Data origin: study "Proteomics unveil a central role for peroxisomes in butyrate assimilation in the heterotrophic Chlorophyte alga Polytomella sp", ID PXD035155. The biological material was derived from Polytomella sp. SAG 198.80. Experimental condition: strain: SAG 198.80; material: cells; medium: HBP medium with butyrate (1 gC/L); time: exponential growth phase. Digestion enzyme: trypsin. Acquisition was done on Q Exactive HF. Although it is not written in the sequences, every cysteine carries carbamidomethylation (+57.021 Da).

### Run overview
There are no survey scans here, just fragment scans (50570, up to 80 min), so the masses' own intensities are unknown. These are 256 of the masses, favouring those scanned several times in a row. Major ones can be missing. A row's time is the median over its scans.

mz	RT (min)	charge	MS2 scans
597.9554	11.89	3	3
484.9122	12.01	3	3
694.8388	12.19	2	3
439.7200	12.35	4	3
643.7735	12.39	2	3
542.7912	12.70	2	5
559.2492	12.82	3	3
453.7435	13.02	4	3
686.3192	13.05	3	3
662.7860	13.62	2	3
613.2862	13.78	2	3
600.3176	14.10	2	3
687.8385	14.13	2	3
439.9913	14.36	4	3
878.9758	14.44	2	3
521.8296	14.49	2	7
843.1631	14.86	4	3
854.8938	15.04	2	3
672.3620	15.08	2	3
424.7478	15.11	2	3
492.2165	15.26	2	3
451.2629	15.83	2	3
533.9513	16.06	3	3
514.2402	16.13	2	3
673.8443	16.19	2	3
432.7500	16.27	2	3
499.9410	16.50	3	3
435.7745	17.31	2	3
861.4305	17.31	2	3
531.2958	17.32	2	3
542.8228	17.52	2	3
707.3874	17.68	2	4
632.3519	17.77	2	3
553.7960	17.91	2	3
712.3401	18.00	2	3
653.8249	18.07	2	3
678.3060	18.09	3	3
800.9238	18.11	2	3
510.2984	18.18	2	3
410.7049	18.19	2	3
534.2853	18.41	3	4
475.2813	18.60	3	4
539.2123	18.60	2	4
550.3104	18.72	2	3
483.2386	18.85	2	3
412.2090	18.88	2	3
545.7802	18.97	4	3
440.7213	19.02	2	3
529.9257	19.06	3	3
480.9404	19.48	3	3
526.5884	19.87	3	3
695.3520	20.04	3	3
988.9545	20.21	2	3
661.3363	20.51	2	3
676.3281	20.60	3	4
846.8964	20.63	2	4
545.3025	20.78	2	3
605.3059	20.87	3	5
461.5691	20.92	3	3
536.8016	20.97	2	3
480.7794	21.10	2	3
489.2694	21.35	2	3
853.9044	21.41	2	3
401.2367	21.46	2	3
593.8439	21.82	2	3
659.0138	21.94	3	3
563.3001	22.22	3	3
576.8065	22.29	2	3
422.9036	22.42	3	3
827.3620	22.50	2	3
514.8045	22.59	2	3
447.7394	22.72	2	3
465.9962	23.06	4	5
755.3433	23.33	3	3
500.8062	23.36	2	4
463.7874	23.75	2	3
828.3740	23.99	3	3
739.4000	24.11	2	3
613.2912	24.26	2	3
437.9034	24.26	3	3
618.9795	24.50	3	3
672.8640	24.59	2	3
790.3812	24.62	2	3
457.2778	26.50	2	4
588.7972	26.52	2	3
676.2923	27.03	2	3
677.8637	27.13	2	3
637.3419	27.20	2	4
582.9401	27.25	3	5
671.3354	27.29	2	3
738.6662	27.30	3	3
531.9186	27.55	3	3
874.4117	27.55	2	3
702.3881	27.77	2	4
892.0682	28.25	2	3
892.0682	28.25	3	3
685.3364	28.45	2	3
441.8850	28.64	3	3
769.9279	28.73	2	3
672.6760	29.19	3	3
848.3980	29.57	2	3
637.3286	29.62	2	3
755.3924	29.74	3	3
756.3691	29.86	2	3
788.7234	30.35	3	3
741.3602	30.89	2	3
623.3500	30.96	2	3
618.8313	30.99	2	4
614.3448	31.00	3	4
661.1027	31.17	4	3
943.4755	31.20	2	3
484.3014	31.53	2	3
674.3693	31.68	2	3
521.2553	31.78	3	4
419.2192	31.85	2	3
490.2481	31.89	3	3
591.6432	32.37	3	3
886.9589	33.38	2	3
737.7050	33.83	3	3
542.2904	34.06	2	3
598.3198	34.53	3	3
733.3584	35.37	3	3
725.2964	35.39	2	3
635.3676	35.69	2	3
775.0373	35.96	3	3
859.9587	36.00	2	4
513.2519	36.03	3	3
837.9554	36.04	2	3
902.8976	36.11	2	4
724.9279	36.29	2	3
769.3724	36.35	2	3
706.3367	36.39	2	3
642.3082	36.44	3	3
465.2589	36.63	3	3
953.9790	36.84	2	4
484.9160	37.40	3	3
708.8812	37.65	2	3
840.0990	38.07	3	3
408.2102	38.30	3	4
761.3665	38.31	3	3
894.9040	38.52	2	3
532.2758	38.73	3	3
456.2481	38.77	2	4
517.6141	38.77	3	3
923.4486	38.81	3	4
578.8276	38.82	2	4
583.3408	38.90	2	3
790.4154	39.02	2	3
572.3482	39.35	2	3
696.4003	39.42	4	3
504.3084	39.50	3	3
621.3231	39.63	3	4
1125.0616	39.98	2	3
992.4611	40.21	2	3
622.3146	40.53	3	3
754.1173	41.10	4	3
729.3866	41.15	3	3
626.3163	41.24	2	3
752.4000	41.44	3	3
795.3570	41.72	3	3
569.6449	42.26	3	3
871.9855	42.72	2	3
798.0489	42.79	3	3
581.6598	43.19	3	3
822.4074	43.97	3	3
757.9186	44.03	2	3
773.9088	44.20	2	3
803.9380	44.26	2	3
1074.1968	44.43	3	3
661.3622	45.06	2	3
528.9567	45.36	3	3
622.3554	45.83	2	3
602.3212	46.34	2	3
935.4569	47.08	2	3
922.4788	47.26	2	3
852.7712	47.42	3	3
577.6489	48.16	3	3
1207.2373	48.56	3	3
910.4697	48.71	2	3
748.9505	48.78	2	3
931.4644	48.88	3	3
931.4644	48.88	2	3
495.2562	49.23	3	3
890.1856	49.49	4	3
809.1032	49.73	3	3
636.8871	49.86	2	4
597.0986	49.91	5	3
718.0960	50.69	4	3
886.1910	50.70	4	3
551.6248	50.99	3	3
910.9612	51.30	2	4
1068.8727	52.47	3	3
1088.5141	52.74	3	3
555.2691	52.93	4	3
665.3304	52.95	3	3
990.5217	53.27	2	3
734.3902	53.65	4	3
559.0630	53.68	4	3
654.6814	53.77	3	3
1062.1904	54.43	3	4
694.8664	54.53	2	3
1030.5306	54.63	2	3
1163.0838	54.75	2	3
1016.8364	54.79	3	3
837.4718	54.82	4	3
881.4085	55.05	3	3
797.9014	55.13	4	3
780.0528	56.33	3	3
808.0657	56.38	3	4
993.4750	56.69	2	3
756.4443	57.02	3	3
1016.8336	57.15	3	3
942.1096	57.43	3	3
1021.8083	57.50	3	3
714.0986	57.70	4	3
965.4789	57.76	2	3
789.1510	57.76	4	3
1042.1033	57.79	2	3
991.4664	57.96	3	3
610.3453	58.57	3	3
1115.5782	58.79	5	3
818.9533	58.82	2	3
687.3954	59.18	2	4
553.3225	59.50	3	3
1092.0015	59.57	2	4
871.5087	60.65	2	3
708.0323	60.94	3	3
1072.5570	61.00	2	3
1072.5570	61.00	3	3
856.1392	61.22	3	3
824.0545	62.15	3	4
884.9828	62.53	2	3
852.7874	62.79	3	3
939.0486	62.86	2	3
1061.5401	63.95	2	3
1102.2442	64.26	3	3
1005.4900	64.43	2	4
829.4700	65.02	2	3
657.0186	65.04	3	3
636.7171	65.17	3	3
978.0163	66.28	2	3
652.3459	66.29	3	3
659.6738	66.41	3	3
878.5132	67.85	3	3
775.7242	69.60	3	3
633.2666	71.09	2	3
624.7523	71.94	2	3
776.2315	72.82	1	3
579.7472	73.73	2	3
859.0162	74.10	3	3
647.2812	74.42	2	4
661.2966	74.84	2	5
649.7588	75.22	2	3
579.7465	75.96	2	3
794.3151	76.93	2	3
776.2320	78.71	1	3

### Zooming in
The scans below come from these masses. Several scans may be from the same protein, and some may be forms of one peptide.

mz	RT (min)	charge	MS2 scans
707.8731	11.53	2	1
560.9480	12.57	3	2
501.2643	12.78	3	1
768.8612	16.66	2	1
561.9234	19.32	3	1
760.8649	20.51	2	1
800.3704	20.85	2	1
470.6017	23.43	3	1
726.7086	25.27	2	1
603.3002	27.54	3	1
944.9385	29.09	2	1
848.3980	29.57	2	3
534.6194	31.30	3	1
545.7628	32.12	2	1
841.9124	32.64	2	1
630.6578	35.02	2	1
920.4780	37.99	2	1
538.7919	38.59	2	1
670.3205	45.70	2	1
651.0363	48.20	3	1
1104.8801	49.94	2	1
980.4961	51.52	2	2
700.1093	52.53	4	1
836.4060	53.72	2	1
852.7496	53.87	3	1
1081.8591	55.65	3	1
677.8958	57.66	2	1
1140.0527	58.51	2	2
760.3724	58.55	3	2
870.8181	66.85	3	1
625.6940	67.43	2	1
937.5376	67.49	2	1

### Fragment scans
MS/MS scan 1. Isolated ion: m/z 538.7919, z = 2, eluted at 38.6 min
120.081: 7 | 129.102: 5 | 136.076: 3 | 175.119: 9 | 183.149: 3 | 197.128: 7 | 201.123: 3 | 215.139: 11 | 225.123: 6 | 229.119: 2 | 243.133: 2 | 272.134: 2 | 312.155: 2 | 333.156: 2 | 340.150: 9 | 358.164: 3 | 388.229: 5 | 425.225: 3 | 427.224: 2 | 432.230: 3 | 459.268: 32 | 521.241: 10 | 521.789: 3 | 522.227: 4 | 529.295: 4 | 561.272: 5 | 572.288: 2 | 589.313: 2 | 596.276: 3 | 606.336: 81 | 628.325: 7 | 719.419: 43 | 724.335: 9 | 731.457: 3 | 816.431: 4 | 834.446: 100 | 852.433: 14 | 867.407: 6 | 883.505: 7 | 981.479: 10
Best candidate: ELDLFANVR
Confidence: 90%
Other possibilities: none
Labelled peaks:
ion	m/z
y1	175.119
y3	388.229
y4	459.268
y5	606.336
y6	719.419
y7	834.446
b2	243.133
b3	358.164
y5-NH3	589.313
y7-H2O	816.431
b2-H2O	225.123
b3-H2O	340.150
a2	215.139
int. LD-CO	201.123
int. LD	229.119
int. FAN	333.156
imm F	120.081

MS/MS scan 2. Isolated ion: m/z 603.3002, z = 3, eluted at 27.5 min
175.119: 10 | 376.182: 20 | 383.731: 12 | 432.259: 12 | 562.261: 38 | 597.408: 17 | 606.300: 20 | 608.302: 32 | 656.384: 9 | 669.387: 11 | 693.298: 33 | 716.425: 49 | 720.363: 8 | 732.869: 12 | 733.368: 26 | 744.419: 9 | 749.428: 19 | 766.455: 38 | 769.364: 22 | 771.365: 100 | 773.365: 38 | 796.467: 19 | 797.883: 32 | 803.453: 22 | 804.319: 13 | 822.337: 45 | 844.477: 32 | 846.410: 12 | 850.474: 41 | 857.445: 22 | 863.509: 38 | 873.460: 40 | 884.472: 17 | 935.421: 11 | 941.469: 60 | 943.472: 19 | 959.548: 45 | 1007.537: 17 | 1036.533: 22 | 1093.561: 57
Best candidate: KVLTSTNELEMWGDGK
Confidence: 90%
Other possibilities: none
Labelled peaks:
ion	m/z
y4	376.182
y5	562.261
y6	693.298
y7	822.337
y8	935.421
b7	744.419
b8	873.460
y7-H2O	804.319
a7	716.425

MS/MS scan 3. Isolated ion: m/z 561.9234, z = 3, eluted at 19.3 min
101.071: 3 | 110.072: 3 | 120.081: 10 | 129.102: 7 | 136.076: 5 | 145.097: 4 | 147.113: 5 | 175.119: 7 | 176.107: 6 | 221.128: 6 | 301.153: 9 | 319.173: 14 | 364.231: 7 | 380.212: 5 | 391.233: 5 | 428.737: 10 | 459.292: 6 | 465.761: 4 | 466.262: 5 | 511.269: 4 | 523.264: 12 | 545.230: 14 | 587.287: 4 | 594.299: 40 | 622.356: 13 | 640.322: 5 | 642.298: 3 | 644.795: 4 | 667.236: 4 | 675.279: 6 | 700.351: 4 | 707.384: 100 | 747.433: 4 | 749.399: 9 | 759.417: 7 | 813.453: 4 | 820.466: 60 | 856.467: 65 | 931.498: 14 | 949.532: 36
Best candidate: FTM(ox)DGEMPHYLQAK
Confidence: 98%
Other possibilities: none
Labelled peaks:
ion	m/z
y1	147.113
y4	459.292
y5	622.356
y6	759.417
y6²⁺	380.212
y7	856.467
y7²⁺	428.737
y10²⁺	587.287
y11²⁺	644.795
y1-H2O	129.102
a2	221.128
int. PHYL	511.269
imm Q	101.071
imm H	110.072
imm F	120.081
imm Y	136.076

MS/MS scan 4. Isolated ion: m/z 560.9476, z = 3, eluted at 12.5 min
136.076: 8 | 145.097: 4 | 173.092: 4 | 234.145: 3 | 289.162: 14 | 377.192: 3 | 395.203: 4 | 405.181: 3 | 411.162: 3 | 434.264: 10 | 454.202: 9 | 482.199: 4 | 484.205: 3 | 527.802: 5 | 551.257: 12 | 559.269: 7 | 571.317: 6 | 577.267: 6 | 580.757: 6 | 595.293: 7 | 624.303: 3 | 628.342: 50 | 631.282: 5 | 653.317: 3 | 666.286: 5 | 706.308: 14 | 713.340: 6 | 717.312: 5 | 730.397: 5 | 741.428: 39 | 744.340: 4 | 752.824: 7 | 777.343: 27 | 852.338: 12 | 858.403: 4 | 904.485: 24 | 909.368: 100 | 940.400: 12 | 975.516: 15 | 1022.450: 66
Best candidate: no peptide assigned

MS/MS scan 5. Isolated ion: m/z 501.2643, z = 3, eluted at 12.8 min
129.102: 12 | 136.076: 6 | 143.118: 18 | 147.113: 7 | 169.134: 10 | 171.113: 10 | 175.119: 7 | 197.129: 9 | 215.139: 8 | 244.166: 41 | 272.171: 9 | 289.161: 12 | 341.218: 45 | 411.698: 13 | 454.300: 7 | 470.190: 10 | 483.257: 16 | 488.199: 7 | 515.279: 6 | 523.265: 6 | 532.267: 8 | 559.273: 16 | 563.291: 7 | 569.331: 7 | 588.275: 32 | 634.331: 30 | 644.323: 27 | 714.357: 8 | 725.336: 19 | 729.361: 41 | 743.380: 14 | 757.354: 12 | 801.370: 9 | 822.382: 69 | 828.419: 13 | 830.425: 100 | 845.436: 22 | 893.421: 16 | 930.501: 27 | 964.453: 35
Best candidate: LEPVVAAPHSPDNR
Confidence: 99%
Other possibilities: none
Labelled peaks:
ion	m/z
y1	175.119
y2	289.161
y5	588.275
y6	725.336
y7	822.382
y7²⁺	411.698
y8	893.421
y9	964.453
y10²⁺	532.267
y10-H2O²⁺	523.265
a2	215.139
int. VVAA	341.218

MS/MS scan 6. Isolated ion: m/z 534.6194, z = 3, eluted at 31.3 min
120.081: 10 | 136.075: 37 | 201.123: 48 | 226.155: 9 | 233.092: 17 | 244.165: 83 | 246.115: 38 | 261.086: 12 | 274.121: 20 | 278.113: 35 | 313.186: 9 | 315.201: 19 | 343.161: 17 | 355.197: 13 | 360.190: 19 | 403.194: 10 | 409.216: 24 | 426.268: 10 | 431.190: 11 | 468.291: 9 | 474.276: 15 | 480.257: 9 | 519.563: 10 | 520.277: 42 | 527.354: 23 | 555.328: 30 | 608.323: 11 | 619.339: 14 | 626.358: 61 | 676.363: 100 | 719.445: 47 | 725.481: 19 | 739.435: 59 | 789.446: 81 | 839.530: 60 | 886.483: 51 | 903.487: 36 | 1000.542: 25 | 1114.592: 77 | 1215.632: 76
Best candidate: ICITGGGGFIASHLAK
Confidence: 99%
Other possibilities: none
Labelled peaks:
ion	m/z
y4	468.291
y5	555.328
y6	626.358
y7	739.435
y10	1000.542
y12	1114.592
y13	1215.632
y13²⁺	608.323
b2	274.121
y2-NH3	201.123
y11-H2O²⁺	520.277
int. IASH	409.216
imm F	120.081
Further peaks fit a co-eluting peptide: DINVVLVAPK/2 at m/z 534.33, with y2 244.165, y3 315.201, b3 343.161, y5 527.354, y8 839.530

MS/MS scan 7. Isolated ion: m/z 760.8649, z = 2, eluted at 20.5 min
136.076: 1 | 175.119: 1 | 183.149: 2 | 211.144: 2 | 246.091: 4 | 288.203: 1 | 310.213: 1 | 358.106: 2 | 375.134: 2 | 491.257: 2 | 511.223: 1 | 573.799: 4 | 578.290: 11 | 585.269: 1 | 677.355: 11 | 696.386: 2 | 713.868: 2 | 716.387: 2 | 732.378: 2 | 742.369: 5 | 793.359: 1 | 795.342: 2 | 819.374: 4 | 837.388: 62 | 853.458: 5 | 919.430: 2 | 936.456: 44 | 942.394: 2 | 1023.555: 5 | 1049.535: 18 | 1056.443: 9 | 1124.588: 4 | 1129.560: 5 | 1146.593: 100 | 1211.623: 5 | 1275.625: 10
Best candidate: MNEPLVCVSTTNR
Confidence: 99%
Other possibilities: none
Labelled peaks:
ion	m/z
y1	175.119
y4	491.257
y5	578.290
y6	677.355
y7	837.388
y8	936.456
y9	1049.535
y10	1146.593
y10²⁺	573.799
y11	1275.625
b2	246.091
b3	375.134
b5	585.269
y7-H2O	819.374
y8-NH3	919.430
y10-NH3	1129.560
b3-NH3	358.106
int. PL-CO	183.149
int. PL	211.144
int. PLV	310.213

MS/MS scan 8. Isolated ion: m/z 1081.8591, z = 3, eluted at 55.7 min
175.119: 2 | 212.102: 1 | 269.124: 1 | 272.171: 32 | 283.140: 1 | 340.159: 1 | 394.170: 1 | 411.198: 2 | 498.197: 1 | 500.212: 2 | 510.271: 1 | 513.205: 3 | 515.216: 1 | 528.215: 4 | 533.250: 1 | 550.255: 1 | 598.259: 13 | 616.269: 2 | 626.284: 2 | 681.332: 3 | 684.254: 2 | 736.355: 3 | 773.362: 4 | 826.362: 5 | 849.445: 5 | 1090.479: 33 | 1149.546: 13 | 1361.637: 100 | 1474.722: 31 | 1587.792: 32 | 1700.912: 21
Best candidate: EFGPNAQVWDNEGVIIIPDHYIFTTDPR
Confidence: 90%
Other possibilities: none
Labelled peaks:
ion	m/z
y1	175.119
y2	272.171
y6	736.355
y7	849.445
y9	1149.546
y11	1361.637
y11²⁺	681.332
y12	1474.722
y13	1587.792
y14	1700.912
b6	616.269
b5-NH3	528.215
b6-H2O	598.259
b8-NH3	826.362
int. PN	212.102
int. GPN	269.124
int. PNA	283.140
int. GPNA	340.159
int. PNAQ	411.198
int. PDHY	513.205
int. PDHYIF	773.362

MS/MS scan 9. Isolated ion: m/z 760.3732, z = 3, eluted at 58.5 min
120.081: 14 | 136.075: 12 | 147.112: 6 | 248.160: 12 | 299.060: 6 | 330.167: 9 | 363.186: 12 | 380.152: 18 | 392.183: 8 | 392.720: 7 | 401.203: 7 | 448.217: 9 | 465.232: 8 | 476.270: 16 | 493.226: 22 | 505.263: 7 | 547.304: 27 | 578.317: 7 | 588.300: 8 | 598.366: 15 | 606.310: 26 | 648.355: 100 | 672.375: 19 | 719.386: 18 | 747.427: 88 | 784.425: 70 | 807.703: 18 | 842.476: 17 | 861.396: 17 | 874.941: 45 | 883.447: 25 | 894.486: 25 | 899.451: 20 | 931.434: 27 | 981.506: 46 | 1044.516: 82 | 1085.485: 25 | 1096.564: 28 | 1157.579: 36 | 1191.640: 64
Best candidate: LTDYLIEGDYDSFVTALDTK
Confidence: 99%
Other possibilities: none
Labelled peaks:
ion	m/z
y1	147.112
y2	248.160
y3	363.186
y4	476.270
y5	547.304
y6	648.355
y7	747.427
y8	894.486
y9	981.506
y10	1096.564
b3	330.167
b4	493.226
b5	606.310
b6	719.386
b5-H2O	588.300
a4	465.232
a5	578.317
int. DYL	392.183
int. TALD	401.203
int. DYLI	505.263
imm F	120.081
imm Y	136.075

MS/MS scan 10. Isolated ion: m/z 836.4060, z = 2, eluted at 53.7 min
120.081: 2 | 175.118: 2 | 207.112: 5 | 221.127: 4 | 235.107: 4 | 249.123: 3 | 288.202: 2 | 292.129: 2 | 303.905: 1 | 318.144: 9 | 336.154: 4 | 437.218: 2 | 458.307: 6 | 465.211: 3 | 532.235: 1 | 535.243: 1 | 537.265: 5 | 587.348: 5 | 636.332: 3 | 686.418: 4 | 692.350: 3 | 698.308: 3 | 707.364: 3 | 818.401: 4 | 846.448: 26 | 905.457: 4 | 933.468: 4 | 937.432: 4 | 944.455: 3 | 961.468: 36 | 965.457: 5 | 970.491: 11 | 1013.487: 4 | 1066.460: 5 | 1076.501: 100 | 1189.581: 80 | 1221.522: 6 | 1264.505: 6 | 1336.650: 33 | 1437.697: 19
Best candidate: SFTFIDDCVEGILR
Confidence: 99%
Other possibilities: none
Labelled peaks:
ion	m/z
y1	175.118
y2	288.202
y4	458.307
y5	587.348
y6	686.418
y7	846.448
y8	961.468
y9	1076.501
y10	1189.581
y11	1336.650
y12	1437.697
b2	235.107
b3	336.154
y8-NH3	944.455
b3-H2O	318.144
b4-H2O	465.211
a2	207.112
int. FT-CO	221.127
int. FT	249.123
imm F	120.081

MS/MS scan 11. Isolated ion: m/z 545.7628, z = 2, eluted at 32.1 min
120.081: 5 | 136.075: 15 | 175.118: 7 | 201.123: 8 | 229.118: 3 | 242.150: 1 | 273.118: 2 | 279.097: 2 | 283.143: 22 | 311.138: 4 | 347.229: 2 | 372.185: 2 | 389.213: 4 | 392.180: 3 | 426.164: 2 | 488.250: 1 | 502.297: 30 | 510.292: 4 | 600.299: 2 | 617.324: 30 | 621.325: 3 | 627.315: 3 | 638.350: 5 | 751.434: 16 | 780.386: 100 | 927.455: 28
Best candidate: YFYDIVDR
Confidence: 99%
Other possibilities: none
Labelled peaks:
ion	m/z
y1	175.118
y3	389.213
y4	502.297
y5	617.324
y6	780.386
y7	927.455
b2	311.138
y2-NH3	273.118
y3-NH3	372.185
y5-NH3	600.299
a2	283.143
int. DI-CO	201.123
int. DI	229.118
int. YD	279.097
int. YDI	392.180
int. FYD	426.164
imm F	120.081
imm Y	136.075

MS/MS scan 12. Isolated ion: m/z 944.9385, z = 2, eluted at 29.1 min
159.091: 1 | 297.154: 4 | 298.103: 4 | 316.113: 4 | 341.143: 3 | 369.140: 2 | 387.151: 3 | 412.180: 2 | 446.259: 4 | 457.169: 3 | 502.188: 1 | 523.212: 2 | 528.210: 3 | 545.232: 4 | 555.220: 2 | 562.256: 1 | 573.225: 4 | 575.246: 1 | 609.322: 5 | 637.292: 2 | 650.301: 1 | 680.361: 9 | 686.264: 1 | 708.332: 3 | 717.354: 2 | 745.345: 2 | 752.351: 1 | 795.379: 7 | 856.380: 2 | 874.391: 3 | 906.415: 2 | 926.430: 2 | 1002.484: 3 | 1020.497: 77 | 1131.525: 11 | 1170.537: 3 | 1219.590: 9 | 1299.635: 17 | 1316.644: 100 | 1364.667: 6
Best candidate: EADAWPAQPQDAYGLEK
Confidence: 99%
Other possibilities: none
Labelled peaks:
ion	m/z
y4	446.259
y5	609.322
y6	680.361
y7	795.379
y9	1020.497
y11	1219.590
y12	1316.644
b3	316.113
b4	387.151
b5	573.225
y8-NH3	906.415
y9-H2O	1002.484
y10-NH3	1131.525
b3-H2O	298.103
b4-H2O	369.140
b5-H2O	555.220
a5	545.232
int. PAQ	297.154
int. PQD	341.143
int. PQDA	412.180
int. PQDAY	575.246
int. PAQPQD	637.292
imm W	159.091

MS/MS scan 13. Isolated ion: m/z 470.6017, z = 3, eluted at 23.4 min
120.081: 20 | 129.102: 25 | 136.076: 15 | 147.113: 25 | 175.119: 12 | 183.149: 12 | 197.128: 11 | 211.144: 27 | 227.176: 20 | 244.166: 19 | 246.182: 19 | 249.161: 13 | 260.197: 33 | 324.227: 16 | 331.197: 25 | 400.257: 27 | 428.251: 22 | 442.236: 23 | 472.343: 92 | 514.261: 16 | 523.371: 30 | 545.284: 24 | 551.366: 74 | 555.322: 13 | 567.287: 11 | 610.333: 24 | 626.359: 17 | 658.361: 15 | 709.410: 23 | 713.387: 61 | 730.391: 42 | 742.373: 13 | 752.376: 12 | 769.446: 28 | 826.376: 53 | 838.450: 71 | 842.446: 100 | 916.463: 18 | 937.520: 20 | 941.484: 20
Best candidate: IYVPVEVGHQIR
Confidence: 90%
Other possibilities: none
Labelled peaks:
ion	m/z
y1	175.119
y6	709.410
y7	838.450
y8	937.520
a2	249.161
imm Y	136.076

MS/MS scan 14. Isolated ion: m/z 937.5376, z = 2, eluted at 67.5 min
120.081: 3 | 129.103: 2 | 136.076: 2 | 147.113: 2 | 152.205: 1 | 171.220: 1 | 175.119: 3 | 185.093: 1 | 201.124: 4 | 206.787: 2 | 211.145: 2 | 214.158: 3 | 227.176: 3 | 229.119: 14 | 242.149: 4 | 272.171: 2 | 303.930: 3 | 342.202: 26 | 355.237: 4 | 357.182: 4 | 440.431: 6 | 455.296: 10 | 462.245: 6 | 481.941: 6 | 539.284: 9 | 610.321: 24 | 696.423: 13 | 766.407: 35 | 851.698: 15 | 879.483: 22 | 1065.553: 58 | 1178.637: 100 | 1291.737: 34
Best candidate: DLILQIIGEIGVAGATYK
Confidence: 99%
Other possibilities: none
Labelled peaks:
ion	m/z
y1	147.113
y5	539.284
y6	610.321
y8	766.407
y9	879.483
y11	1065.553
y12	1178.637
y13	1291.737
b2	229.119
b3	342.202
b6	696.423
y1-H2O	129.103
a2	201.124
int. LI	227.176
int. LQ	242.149
imm Y	136.076

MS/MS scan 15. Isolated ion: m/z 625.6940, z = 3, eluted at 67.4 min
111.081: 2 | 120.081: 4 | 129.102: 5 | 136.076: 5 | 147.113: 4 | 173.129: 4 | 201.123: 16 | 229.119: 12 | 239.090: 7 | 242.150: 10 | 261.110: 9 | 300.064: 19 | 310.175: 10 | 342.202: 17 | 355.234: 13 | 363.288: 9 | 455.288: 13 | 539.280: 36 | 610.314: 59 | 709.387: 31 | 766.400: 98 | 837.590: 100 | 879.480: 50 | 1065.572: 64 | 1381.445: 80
Best candidate: DLILQIIGEIGVAGATYK picked at isotope +1
Confidence: 99%
Other possibilities: none
Labelled peaks:
ion	m/z
y1	147.113
y2	310.175
y5	539.280
y6	610.314
y7	709.387
y8	766.400
y9	879.480
y11	1065.572
b2	229.119
b3	342.202
b4	455.288
y1-H2O	129.102
a2	201.123
int. LQ	242.150
int. ILQ	355.234
imm Y	136.076

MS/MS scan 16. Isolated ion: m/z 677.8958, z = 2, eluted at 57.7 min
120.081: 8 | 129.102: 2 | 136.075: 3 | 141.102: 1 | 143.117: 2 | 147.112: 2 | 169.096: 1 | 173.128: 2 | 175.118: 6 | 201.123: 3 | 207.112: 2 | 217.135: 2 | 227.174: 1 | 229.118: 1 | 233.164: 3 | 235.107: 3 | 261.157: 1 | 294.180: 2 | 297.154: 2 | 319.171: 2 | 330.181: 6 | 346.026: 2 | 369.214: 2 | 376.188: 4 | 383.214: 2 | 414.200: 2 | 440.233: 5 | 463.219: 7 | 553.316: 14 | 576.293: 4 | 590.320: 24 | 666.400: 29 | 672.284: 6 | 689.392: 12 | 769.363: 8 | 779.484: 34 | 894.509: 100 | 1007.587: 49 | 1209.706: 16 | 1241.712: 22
Best candidate: ISFLDILLQHR
Confidence: 99%
Other possibilities: none
Labelled peaks:
ion	m/z
y1	175.118
y3	440.233
y4	553.316
y5	666.400
y6	779.484
y7	894.509
y8	1007.587
b2	201.123
b5	576.293
b6	689.392
b3-H2O	330.181
a2	173.128
int. SF-CO	207.112
int. IL	227.174
int. LD	229.118
int. FL-CO	233.164
int. SF	235.107
int. FL	261.157
int. SFLD	463.219
imm F	120.081

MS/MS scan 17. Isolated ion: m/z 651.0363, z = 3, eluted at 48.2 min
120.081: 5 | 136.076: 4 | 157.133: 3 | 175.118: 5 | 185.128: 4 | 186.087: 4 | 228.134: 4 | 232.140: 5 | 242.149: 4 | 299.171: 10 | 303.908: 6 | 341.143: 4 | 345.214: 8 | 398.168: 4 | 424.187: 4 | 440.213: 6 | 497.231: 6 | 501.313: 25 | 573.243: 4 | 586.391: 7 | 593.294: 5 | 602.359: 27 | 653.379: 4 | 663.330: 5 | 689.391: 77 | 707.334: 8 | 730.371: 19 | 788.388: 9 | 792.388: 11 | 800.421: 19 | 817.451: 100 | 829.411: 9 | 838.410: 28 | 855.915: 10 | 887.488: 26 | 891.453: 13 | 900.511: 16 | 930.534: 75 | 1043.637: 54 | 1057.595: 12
Best candidate: ALNLGPDQVLLQSTGVIGR
Confidence: 99%
Other possibilities: none
Labelled peaks:
ion	m/z
y1	175.118
y2	232.140
y5	501.313
y6	602.359
y7	689.391
y8	817.451
y9	930.534
b2	185.128
b3	299.171
y8-NH3	800.421
b8-NH3	792.388
b9-NH3	891.453
a2	157.133
int. LN	228.134
int. LQ	242.149
int. PDQ	341.143
int. GPDQ	398.168
int. PDQV	440.213

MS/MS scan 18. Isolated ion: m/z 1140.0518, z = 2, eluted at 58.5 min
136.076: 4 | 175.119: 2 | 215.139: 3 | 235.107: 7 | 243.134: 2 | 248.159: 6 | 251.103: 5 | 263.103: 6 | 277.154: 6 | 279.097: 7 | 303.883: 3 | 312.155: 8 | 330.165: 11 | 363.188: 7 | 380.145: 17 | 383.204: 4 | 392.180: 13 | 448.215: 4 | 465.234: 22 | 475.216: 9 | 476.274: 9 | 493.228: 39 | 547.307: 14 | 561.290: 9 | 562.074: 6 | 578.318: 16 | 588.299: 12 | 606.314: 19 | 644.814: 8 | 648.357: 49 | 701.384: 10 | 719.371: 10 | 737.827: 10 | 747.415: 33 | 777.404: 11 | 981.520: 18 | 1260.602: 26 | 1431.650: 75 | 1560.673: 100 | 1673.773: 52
The same neutral mass as scan 9, at another charge and at about the same time. Shared peaks include scan 9's b5, y2, y3, y4, y5, y6, y7 and y9.
Best candidate: LTDYLIEGDYDSFVTALDTK
Confidence: 99%
Other possibilities: none
Labelled peaks:
ion	m/z
y2	248.159
y3	363.188
y4	476.274
y5	547.307
y6	648.357
y7	747.415
y9	981.520
y13	1431.650
y15	1673.773
b2	215.139
b3	330.165
b4	493.228
b5	606.314
b3-H2O	312.155
b4-H2O	475.216
b5-H2O	588.299
b6-H2O	701.384
a4	465.234
a5	578.318
int. SF	235.107
int. IE	243.134
int. DY-CO	251.103
int. YL	277.154
int. DY	279.097
int. TDY	380.145
int. DYL	392.180
imm Y	136.076

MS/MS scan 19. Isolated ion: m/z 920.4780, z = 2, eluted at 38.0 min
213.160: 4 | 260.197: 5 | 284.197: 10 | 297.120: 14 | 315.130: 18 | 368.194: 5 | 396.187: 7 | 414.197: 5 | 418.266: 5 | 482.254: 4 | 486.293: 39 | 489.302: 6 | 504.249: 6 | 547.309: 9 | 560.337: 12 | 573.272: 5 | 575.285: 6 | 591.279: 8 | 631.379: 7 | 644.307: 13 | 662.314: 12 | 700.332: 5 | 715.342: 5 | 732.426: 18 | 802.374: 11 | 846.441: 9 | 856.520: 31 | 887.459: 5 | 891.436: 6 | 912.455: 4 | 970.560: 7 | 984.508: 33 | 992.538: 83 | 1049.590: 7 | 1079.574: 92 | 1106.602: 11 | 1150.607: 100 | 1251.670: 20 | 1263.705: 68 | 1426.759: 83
Best candidate: EGQVYLASPYTAAASALK
Confidence: 99%
Other possibilities: none
Labelled peaks:
ion	m/z
y2	260.197
y4	418.266
y5	489.302
y6	560.337
y7	631.379
y8	732.426
y10	992.538
y11	1079.574
y12	1150.607
y13	1263.705
y14	1426.759
b3	315.130
b4	414.197
b3-H2O	297.120
b4-H2O	396.187
int. PYTAAA	575.285

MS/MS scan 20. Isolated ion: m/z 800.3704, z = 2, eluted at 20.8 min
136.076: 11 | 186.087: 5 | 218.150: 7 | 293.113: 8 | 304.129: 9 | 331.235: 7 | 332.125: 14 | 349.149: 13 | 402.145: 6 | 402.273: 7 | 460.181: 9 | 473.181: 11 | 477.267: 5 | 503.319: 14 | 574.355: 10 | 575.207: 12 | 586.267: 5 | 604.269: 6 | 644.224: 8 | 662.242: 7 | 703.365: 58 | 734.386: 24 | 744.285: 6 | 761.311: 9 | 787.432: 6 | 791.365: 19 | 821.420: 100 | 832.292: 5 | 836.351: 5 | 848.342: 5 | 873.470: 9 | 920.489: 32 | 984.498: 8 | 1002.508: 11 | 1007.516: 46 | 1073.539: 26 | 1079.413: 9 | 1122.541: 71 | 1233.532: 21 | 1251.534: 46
Best candidate: QGYEDSVSCATALAK
Confidence: 99%
Other possibilities: none
Labelled peaks:
ion	m/z
y2	218.150
y3	331.235
y4	402.273
y5	503.319
y6	574.355
y7	734.386
y8	821.420
y9	920.489
y10	1007.516
y11	1122.541
b2	186.087
b3	349.149
b3-NH3	332.125
b4-H2O	460.181
b5-H2O	575.207
b6-H2O	662.242
b7-H2O	761.311
b8-H2O	848.342
b10-H2O	1079.413
prec-H2O²⁺	791.365
int. YE	293.113
imm Y	136.076

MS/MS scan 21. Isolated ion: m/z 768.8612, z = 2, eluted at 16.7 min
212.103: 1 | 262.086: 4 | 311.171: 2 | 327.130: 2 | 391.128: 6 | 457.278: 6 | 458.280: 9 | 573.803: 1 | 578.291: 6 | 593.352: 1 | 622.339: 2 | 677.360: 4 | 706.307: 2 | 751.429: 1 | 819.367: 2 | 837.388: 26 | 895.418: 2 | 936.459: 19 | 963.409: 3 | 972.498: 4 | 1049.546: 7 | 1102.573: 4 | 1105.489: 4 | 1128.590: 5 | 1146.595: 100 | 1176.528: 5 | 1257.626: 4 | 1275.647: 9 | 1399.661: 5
Compared with scan 7, this peptide measures about 15.99 Da heavier. Recurring here: that scan's y5, y6, y7, y8, y9, y10, y10²⁺ and y11. Shifted by that mass: scan 7's b2 to 262.086, b3 to 391.128.
Best candidate: M(ox)NEPLVCVSTTNR
Confidence: 99%
Other possibilities: none
Labelled peaks:
ion	m/z
y5	578.291
y6	677.360
y7	837.388
y8	936.459
y9	1049.546
y10	1146.595
y10²⁺	573.803
y11	1275.647
b2	262.086
b3	391.128
y10-H2O	1128.590
y11-H2O	1257.626
b3-CH4SO	327.130

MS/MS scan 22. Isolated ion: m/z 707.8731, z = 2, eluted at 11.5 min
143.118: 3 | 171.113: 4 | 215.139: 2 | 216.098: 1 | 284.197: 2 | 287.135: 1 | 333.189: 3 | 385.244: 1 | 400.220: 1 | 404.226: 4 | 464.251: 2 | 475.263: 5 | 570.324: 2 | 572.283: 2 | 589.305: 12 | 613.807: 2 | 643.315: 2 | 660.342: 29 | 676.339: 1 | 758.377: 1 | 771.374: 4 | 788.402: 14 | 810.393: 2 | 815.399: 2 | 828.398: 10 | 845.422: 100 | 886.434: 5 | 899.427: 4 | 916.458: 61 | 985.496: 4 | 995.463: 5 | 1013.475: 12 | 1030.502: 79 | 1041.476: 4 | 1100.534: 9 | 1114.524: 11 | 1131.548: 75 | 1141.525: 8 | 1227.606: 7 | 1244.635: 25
Best candidate: AVLTNAGQANAATGR
Confidence: 99%
Other possibilities: none
Labelled peaks:
ion	m/z
y3	333.189
y4	404.226
y5	475.263
y6	589.305
y7	660.342
y8	788.402
y9	845.422
y10	916.458
y11	1030.502
y12	1131.548
y13	1244.635
b2	171.113
b3	284.197
b4	385.244
b6	570.324
y6-NH3	572.283
y7-NH3	643.315
y8-NH3	771.374
y9-NH3	828.398
y10-NH3	899.427
y11-NH3	1013.475
y12-NH3	1114.524
y13-NH3	1227.606
a2	143.118
int. LT	215.139
int. TN	216.098
int. TNA	287.135
int. LTNA	400.220

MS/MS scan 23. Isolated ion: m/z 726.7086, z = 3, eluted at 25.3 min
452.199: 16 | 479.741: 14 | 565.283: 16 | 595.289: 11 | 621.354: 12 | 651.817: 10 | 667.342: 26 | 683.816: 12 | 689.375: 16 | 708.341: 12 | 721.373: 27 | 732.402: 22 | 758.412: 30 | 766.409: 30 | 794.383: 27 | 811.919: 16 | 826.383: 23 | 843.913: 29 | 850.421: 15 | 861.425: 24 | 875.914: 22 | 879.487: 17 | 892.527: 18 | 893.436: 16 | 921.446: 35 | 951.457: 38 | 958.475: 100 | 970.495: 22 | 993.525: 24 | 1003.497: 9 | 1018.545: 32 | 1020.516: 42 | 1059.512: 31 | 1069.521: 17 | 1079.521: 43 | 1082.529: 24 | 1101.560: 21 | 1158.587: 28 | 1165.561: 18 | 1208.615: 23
Best candidate: ILANHSNNGVVTPGDNIWTR
Confidence: 90%
Other possibilities: none
Labelled peaks:
ion	m/z
y5	689.375
y7	861.425
y8	958.475
y8²⁺	479.741
y9	1059.512
y10	1158.587
b9	921.446
b10	1020.516
b10-NH3	1003.497
b11-H2O	1101.560
b17-NH3²⁺	850.421

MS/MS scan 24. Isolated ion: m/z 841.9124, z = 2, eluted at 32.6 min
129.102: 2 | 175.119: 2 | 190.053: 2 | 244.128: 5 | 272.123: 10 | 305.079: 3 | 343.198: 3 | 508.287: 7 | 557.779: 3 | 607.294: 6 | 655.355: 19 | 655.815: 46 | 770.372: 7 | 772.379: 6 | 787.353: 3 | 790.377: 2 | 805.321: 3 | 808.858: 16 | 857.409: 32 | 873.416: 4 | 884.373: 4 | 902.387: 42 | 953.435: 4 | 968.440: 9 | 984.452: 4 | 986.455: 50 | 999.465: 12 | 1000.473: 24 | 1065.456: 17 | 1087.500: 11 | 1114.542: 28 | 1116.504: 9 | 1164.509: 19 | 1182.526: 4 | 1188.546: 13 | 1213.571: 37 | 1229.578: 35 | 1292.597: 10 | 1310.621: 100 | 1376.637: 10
Best candidate: N(deam)GVVPPDQTTFDYVK picked at isotope +2
Confidence: 60%
Other possibilities: another sequence or form [40%]
Labelled peaks:
ion	m/z
y6	772.379
y10	1213.571
y10²⁺	607.294
y11	1310.621
y11²⁺	655.815
b3	272.123
y1-H2O	129.102
b8-H2O	790.377
a3	244.128

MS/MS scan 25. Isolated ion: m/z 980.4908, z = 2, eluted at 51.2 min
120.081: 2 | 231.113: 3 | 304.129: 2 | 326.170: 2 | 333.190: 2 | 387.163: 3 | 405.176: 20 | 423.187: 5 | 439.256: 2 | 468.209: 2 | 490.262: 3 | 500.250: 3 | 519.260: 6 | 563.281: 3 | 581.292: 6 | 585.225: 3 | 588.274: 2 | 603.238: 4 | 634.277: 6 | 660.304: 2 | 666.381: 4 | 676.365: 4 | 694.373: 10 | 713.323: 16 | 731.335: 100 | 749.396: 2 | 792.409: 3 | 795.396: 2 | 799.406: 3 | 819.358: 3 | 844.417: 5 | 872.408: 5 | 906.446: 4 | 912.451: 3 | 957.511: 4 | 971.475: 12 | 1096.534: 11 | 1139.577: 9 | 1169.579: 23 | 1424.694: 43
Best candidate: SSFTIPSAPDLIPN(deam)GEWK
Confidence: 99%
Other possibilities: none
Labelled peaks:
ion	m/z
y2	333.190
y4	519.260
y5	634.277
y6	731.335
y7	844.417
y8	957.511
y10	1169.579
y13	1424.694
b4	423.187
y6-H2O	713.323
b3-H2O	304.129
b4-H2O	405.176
prec-H2O²⁺	971.475
int. PDL	326.170
int. PDLI	439.256
int. PSAPD	468.209
int. PSAPDL	581.292
int. PN(deam)GEW	585.225
imm F	120.081

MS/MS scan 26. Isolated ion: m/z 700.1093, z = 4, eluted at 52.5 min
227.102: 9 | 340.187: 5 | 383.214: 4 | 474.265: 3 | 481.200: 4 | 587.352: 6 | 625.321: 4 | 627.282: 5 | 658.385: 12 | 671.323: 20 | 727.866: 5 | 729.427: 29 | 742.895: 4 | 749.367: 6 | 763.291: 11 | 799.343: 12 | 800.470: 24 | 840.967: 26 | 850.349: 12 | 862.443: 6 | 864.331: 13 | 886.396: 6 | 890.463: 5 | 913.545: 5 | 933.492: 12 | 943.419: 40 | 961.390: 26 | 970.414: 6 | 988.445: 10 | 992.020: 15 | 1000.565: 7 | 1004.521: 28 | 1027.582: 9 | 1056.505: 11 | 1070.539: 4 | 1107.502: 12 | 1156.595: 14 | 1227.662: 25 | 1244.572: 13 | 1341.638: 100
Best candidate: LKMDNFLAAIPEIPSTLGSTAEDAHR
Confidence: 90%
Other possibilities: none
Labelled peaks:
ion	m/z
y3	383.214
y5	627.282
y8	886.396
y9	943.419
y10	1056.505
y12	1244.572
y13	1341.638
y13²⁺	671.323
y14²⁺	727.866
b6	749.367
b7	862.443
b8	933.492
b9	1004.521
int. PE	227.102
int. IPE	340.187
int. PEIPST	625.321

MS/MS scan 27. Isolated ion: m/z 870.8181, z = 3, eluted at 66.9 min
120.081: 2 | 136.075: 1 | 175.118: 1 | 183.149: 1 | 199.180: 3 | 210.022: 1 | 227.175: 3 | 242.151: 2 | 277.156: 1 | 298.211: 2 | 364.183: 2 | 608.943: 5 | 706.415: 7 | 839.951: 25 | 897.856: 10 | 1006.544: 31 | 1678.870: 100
Best candidate: ILAASSYLLPFLDSIHYGTLLFR
Confidence: 90%
Other possibilities: none
Labelled peaks:
ion	m/z
y1	175.118
y6	706.415
y8	1006.544
y14	1678.870
y14²⁺	839.951
b2	227.175
b3	298.211
a2	199.180
int. SYL	364.183
imm F	120.081
imm Y	136.075

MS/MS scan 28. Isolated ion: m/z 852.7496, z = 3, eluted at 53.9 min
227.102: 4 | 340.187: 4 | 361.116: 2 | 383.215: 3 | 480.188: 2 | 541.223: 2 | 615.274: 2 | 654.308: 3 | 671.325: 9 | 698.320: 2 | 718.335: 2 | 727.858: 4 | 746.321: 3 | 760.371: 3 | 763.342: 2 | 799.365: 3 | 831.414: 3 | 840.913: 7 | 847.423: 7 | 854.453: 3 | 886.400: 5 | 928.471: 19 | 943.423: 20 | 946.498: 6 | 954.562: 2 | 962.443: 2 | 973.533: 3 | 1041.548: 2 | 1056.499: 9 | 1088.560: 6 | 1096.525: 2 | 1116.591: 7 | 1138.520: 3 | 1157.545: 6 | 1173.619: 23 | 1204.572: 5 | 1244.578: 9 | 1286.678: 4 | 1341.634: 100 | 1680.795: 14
Relative to scan 26, the neutral mass is about 241.18 Da lighter. Recurring here: that scan's y3, y8, y9, y10, y12, y13, y13²⁺ and y14²⁺. Moved by the same mass: that scan's b9 to 763.342 (b7 here).
Best candidate: MDNFLAAIPEIPSTLGSTAEDAHR
Confidence: 99%
Other possibilities: none
Labelled peaks:
ion	m/z
y3	383.215
y6	698.320
y7	799.365
y8	886.400
y9	943.423
y10	1056.499
y11	1157.545
y12	1244.578
y13	1341.634
y13²⁺	671.325
y14²⁺	727.858
y16	1680.795
y16²⁺	840.913
b3	361.116
b7	763.342
y23-NH3²⁺	1204.572
b7-NH3	746.321
int. PE	227.102
int. IPE	340.187

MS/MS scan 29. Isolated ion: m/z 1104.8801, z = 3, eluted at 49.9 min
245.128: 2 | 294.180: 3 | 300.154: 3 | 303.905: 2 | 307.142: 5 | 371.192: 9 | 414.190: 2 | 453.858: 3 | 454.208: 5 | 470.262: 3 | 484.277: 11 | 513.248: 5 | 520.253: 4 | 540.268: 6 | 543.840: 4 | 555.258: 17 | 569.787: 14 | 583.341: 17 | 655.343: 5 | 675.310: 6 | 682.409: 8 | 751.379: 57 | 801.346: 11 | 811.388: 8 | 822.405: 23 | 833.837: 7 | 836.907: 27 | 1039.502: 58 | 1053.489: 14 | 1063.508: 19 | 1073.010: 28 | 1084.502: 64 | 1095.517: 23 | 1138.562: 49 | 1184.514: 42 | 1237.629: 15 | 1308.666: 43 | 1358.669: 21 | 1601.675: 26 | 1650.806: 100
Best candidate: ADLALVVADKPATAAGTFTTN(deam)VMCAAPVTFCK
Confidence: 65%
Other possibilities: ADLALVVADKPATAAGTFTTNVMCAAPVTFCK picked at isotope +1 [25%]
The extra dalton could be deamidation or an isotope peak.
Labelled peaks for the first candidate:
ion	m/z
y2	307.142
y3	454.208
y4	555.258
y6	751.379
y7	822.405
y9	1053.489
y10	1184.514
b3	300.154
b4	371.192
b5	484.277
b6	583.341
b7	682.409

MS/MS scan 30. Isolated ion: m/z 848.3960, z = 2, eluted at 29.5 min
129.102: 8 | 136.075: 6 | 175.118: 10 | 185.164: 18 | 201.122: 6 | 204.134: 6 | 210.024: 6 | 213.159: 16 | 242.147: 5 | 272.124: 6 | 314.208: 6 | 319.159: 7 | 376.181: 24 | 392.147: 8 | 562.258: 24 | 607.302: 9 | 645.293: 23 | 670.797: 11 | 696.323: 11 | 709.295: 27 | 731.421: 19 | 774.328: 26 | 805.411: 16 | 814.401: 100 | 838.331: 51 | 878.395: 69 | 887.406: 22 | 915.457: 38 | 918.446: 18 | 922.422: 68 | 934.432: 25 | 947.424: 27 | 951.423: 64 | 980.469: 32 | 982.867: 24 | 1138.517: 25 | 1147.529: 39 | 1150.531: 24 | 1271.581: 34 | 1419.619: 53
Best candidate: VLTSTNELEM(ox)WGDGK
Confidence: 99%
Other possibilities: none
Labelled peaks:
ion	m/z
y2	204.134
y3	319.159
y4	376.181
y5	562.258
y6	709.295
y7	838.331
y8	951.423
b2	213.159
b3	314.208
y1-H2O	129.102
y6-CH4SO	645.293
a2	185.164

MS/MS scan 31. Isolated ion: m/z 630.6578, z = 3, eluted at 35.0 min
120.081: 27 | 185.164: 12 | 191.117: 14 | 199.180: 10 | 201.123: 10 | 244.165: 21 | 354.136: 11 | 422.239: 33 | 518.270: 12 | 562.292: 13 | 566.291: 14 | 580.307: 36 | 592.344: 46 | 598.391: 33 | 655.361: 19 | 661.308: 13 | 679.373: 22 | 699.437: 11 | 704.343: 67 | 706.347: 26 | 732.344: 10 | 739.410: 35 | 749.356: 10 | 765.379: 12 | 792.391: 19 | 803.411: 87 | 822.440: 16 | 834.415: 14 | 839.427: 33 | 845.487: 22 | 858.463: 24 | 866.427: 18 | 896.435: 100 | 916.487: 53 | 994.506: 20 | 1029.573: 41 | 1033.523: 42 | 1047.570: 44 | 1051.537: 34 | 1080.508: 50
Best candidate: LLTHDVCGPGTFGIFQK
Confidence: 90%
Other possibilities: none
Labelled peaks:
ion	m/z
y3	422.239
y5	592.344
y6	739.410
b5	580.307
b6	679.373
b8	896.435
y7-H2O	822.440
y13-H2O²⁺	704.343
b5-H2O	562.292
a2	199.180
imm F	120.081

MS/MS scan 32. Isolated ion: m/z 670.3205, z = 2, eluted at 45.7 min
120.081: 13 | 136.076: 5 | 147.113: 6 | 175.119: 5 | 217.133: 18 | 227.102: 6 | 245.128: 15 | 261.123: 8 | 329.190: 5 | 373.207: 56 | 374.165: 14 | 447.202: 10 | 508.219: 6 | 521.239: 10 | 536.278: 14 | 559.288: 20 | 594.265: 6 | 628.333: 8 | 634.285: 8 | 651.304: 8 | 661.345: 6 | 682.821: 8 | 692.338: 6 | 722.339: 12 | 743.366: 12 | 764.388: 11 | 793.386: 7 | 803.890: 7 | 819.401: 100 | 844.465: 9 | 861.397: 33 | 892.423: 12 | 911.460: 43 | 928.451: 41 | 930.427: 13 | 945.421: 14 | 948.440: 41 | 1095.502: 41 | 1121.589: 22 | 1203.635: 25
Best candidate: FPFEPYWPEK
Confidence: 99%
Other possibilities: none
Labelled peaks:
ion	m/z
y1	147.113
y3	373.207
y4	559.288
y6	819.401
y7	948.440
y8	1095.502
b2	245.128
b4	521.239
y7-H2O	930.427
a2	217.133
int. EP	227.102
int. PY	261.123
int. PYW	447.202
int. PFEPY	634.285
imm F	120.081
imm Y	136.076

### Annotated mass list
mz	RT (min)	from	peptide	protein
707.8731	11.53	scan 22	AVLTNAGQANAATGR	Arginine biosynthesis protein (A6XGV4)
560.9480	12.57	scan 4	not assigned	-
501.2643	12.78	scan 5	LEPVVAAPHSPDNR	Aconitase/3-isopropylmalate dehydratase large subunit alpha/beta/alpha domain-containing protein (A0A7S0YKB9)
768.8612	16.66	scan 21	M(ox)NEPLVCVSTTNR	Aconitase/3-isopropylmalate dehydratase large subunit alpha/beta/alpha domain-containing protein (A0A7S0YKB9)
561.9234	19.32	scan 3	FTM(ox)DGEMPHYLQAK	Aconitase/3-isopropylmalate dehydratase large subunit alpha/beta/alpha domain-containing protein (A0A7S0YKB9)
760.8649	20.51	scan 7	MNEPLVCVSTTNR	Aconitase/3-isopropylmalate dehydratase large subunit alpha/beta/alpha domain-containing protein (A0A7S0YKB9)
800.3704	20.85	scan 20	QGYEDSVSCATALAK	Arginine biosynthesis protein (A6XGV4)
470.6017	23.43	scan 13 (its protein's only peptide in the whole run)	IYVPVEVGHQIR	FHA domain-containing protein (A0A7S0VF41) (rests on one peptide)
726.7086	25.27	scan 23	ILANHSNNGVVTPGDNIWTR	Aconitase/3-isopropylmalate dehydratase large subunit alpha/beta/alpha domain-containing protein (A0A7S0YKB9)
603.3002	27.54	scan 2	KVLTSTNELEMWGDGK	NAD-dependent epimerase/dehydratase domain-containing protein (A0A7S0VEM3)
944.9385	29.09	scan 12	EADAWPAQPQDAYGLEK	NAD-dependent epimerase/dehydratase domain-containing protein (A0A7S0VEM3)
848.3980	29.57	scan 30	VLTSTNELEM(ox)WGDGK	NAD-dependent epimerase/dehydratase domain-containing protein (A0A7S0VEM3)
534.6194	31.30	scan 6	ICITGGGGFIASHLAK	NAD-dependent epimerase/dehydratase domain-containing protein (A0A7S0VEM3)
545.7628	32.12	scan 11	YFYDIVDR	Aconitase/3-isopropylmalate dehydratase large subunit alpha/beta/alpha domain-containing protein (A0A7S0YKB9)
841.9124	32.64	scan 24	N(deam)GVVPPDQTTFDYVK picked at isotope +2 (uncertain)	Aconitase/3-isopropylmalate dehydratase large subunit alpha/beta/alpha domain-containing protein (A0A7S0YKB9), if the peptide is right
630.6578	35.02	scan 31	LLTHDVCGPGTFGIFQK	Aconitase/3-isopropylmalate dehydratase large subunit alpha/beta/alpha domain-containing protein (A0A7S0YKB9)
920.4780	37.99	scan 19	EGQVYLASPYTAAASALK	Aconitase/3-isopropylmalate dehydratase large subunit alpha/beta/alpha domain-containing protein (A0A7S0YKB9)
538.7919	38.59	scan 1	ELDLFANVR	-
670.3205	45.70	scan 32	FPFEPYWPEK	NAD-dependent epimerase/dehydratase domain-containing protein (A0A7S0VEM3)
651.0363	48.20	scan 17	ALNLGPDQVLLQSTGVIGR	Arginine biosynthesis protein (A6XGV4)
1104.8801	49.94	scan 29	ADLALVVADKPATAAGTFTTN(deam)VMCAAPVTFCK (uncertain)	Arginine biosynthesis protein (A6XGV4)
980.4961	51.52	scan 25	SSFTIPSAPDLIPN(deam)GEWK	Arginine biosynthesis protein (A6XGV4)
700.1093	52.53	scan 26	LKMDNFLAAIPEIPSTLGSTAEDAHR	Arginine biosynthesis protein (A6XGV4)
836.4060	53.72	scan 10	SFTFIDDCVEGILR	NAD-dependent epimerase/dehydratase domain-containing protein (A0A7S0VEM3)
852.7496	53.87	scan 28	MDNFLAAIPEIPSTLGSTAEDAHR	Arginine biosynthesis protein (A6XGV4)
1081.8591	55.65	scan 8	EFGPNAQVWDNEGVIIIPDHYIFTTDPR	Aconitase/3-isopropylmalate dehydratase large subunit alpha/beta/alpha domain-containing protein (A0A7S0YKB9)
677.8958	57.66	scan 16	ISFLDILLQHR	WW domain-containing protein (A0A7S0UVU5)
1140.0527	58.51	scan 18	LTDYLIEGDYDSFVTALDTK	WW domain-containing protein (A0A7S0UVU5)
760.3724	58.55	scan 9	LTDYLIEGDYDSFVTALDTK	WW domain-containing protein (A0A7S0UVU5)
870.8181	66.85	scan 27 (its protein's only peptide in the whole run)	ILAASSYLLPFLDSIHYGTLLFR	Protein TIC 20 (A0A7S0VEM5) (rests on one peptide)
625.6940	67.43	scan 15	DLILQIIGEIGVAGATYK picked at isotope +1	Aconitase/3-isopropylmalate dehydratase large subunit alpha/beta/alpha domain-containing protein (A0A7S0YKB9)
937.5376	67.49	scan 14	DLILQIIGEIGVAGATYK	Aconitase/3-isopropylmalate dehydratase large subunit alpha/beta/alpha domain-containing protein (A0A7S0YKB9)

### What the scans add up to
- Scans 2, 6, 10, 12, 30 and 32: 6 peptides of NAD-dependent epimerase/dehydratase domain-containing protein (PPAR00522_LOCUS17424, A0A7S0VEM3, Polytomella parva). These scans cover residues 23-32, 36-51, 170-186, 233-248 and 252-265 of its 391 residues.
- Scans 3, 5, 7, 8, 11, 14, 15, 19, 21, 23 and 31: 9 peptides of Aconitase/3-isopropylmalate dehydratase large subunit alpha/beta/alpha domain-containing protein (PPAR00522_LOCUS15009, A0A7S0YKB9, Polytomella parva). These scans cover residues 48-67, 71-115, 134-141, 214-245, 319-332, 434-446 and 456-473 of its 483 residues. Scan 24 may belong here too.
- Scans 9, 16 and 18: 2 peptides of WW domain-containing protein (PPAR00522_LOCUS7118, A0A7S0UVU5, Polytomella parva). These scans cover residues 42-61 and 85-95 of its 382 residues.
- Scans 17, 20, 22, 25, 26, 28 and 29: 7 peptides of Arginine biosynthesis protein (A6XGV4, Polytomella parva). These scans cover residues 27-44, 72-103, 114-162 and 164-189 of its 200 residues.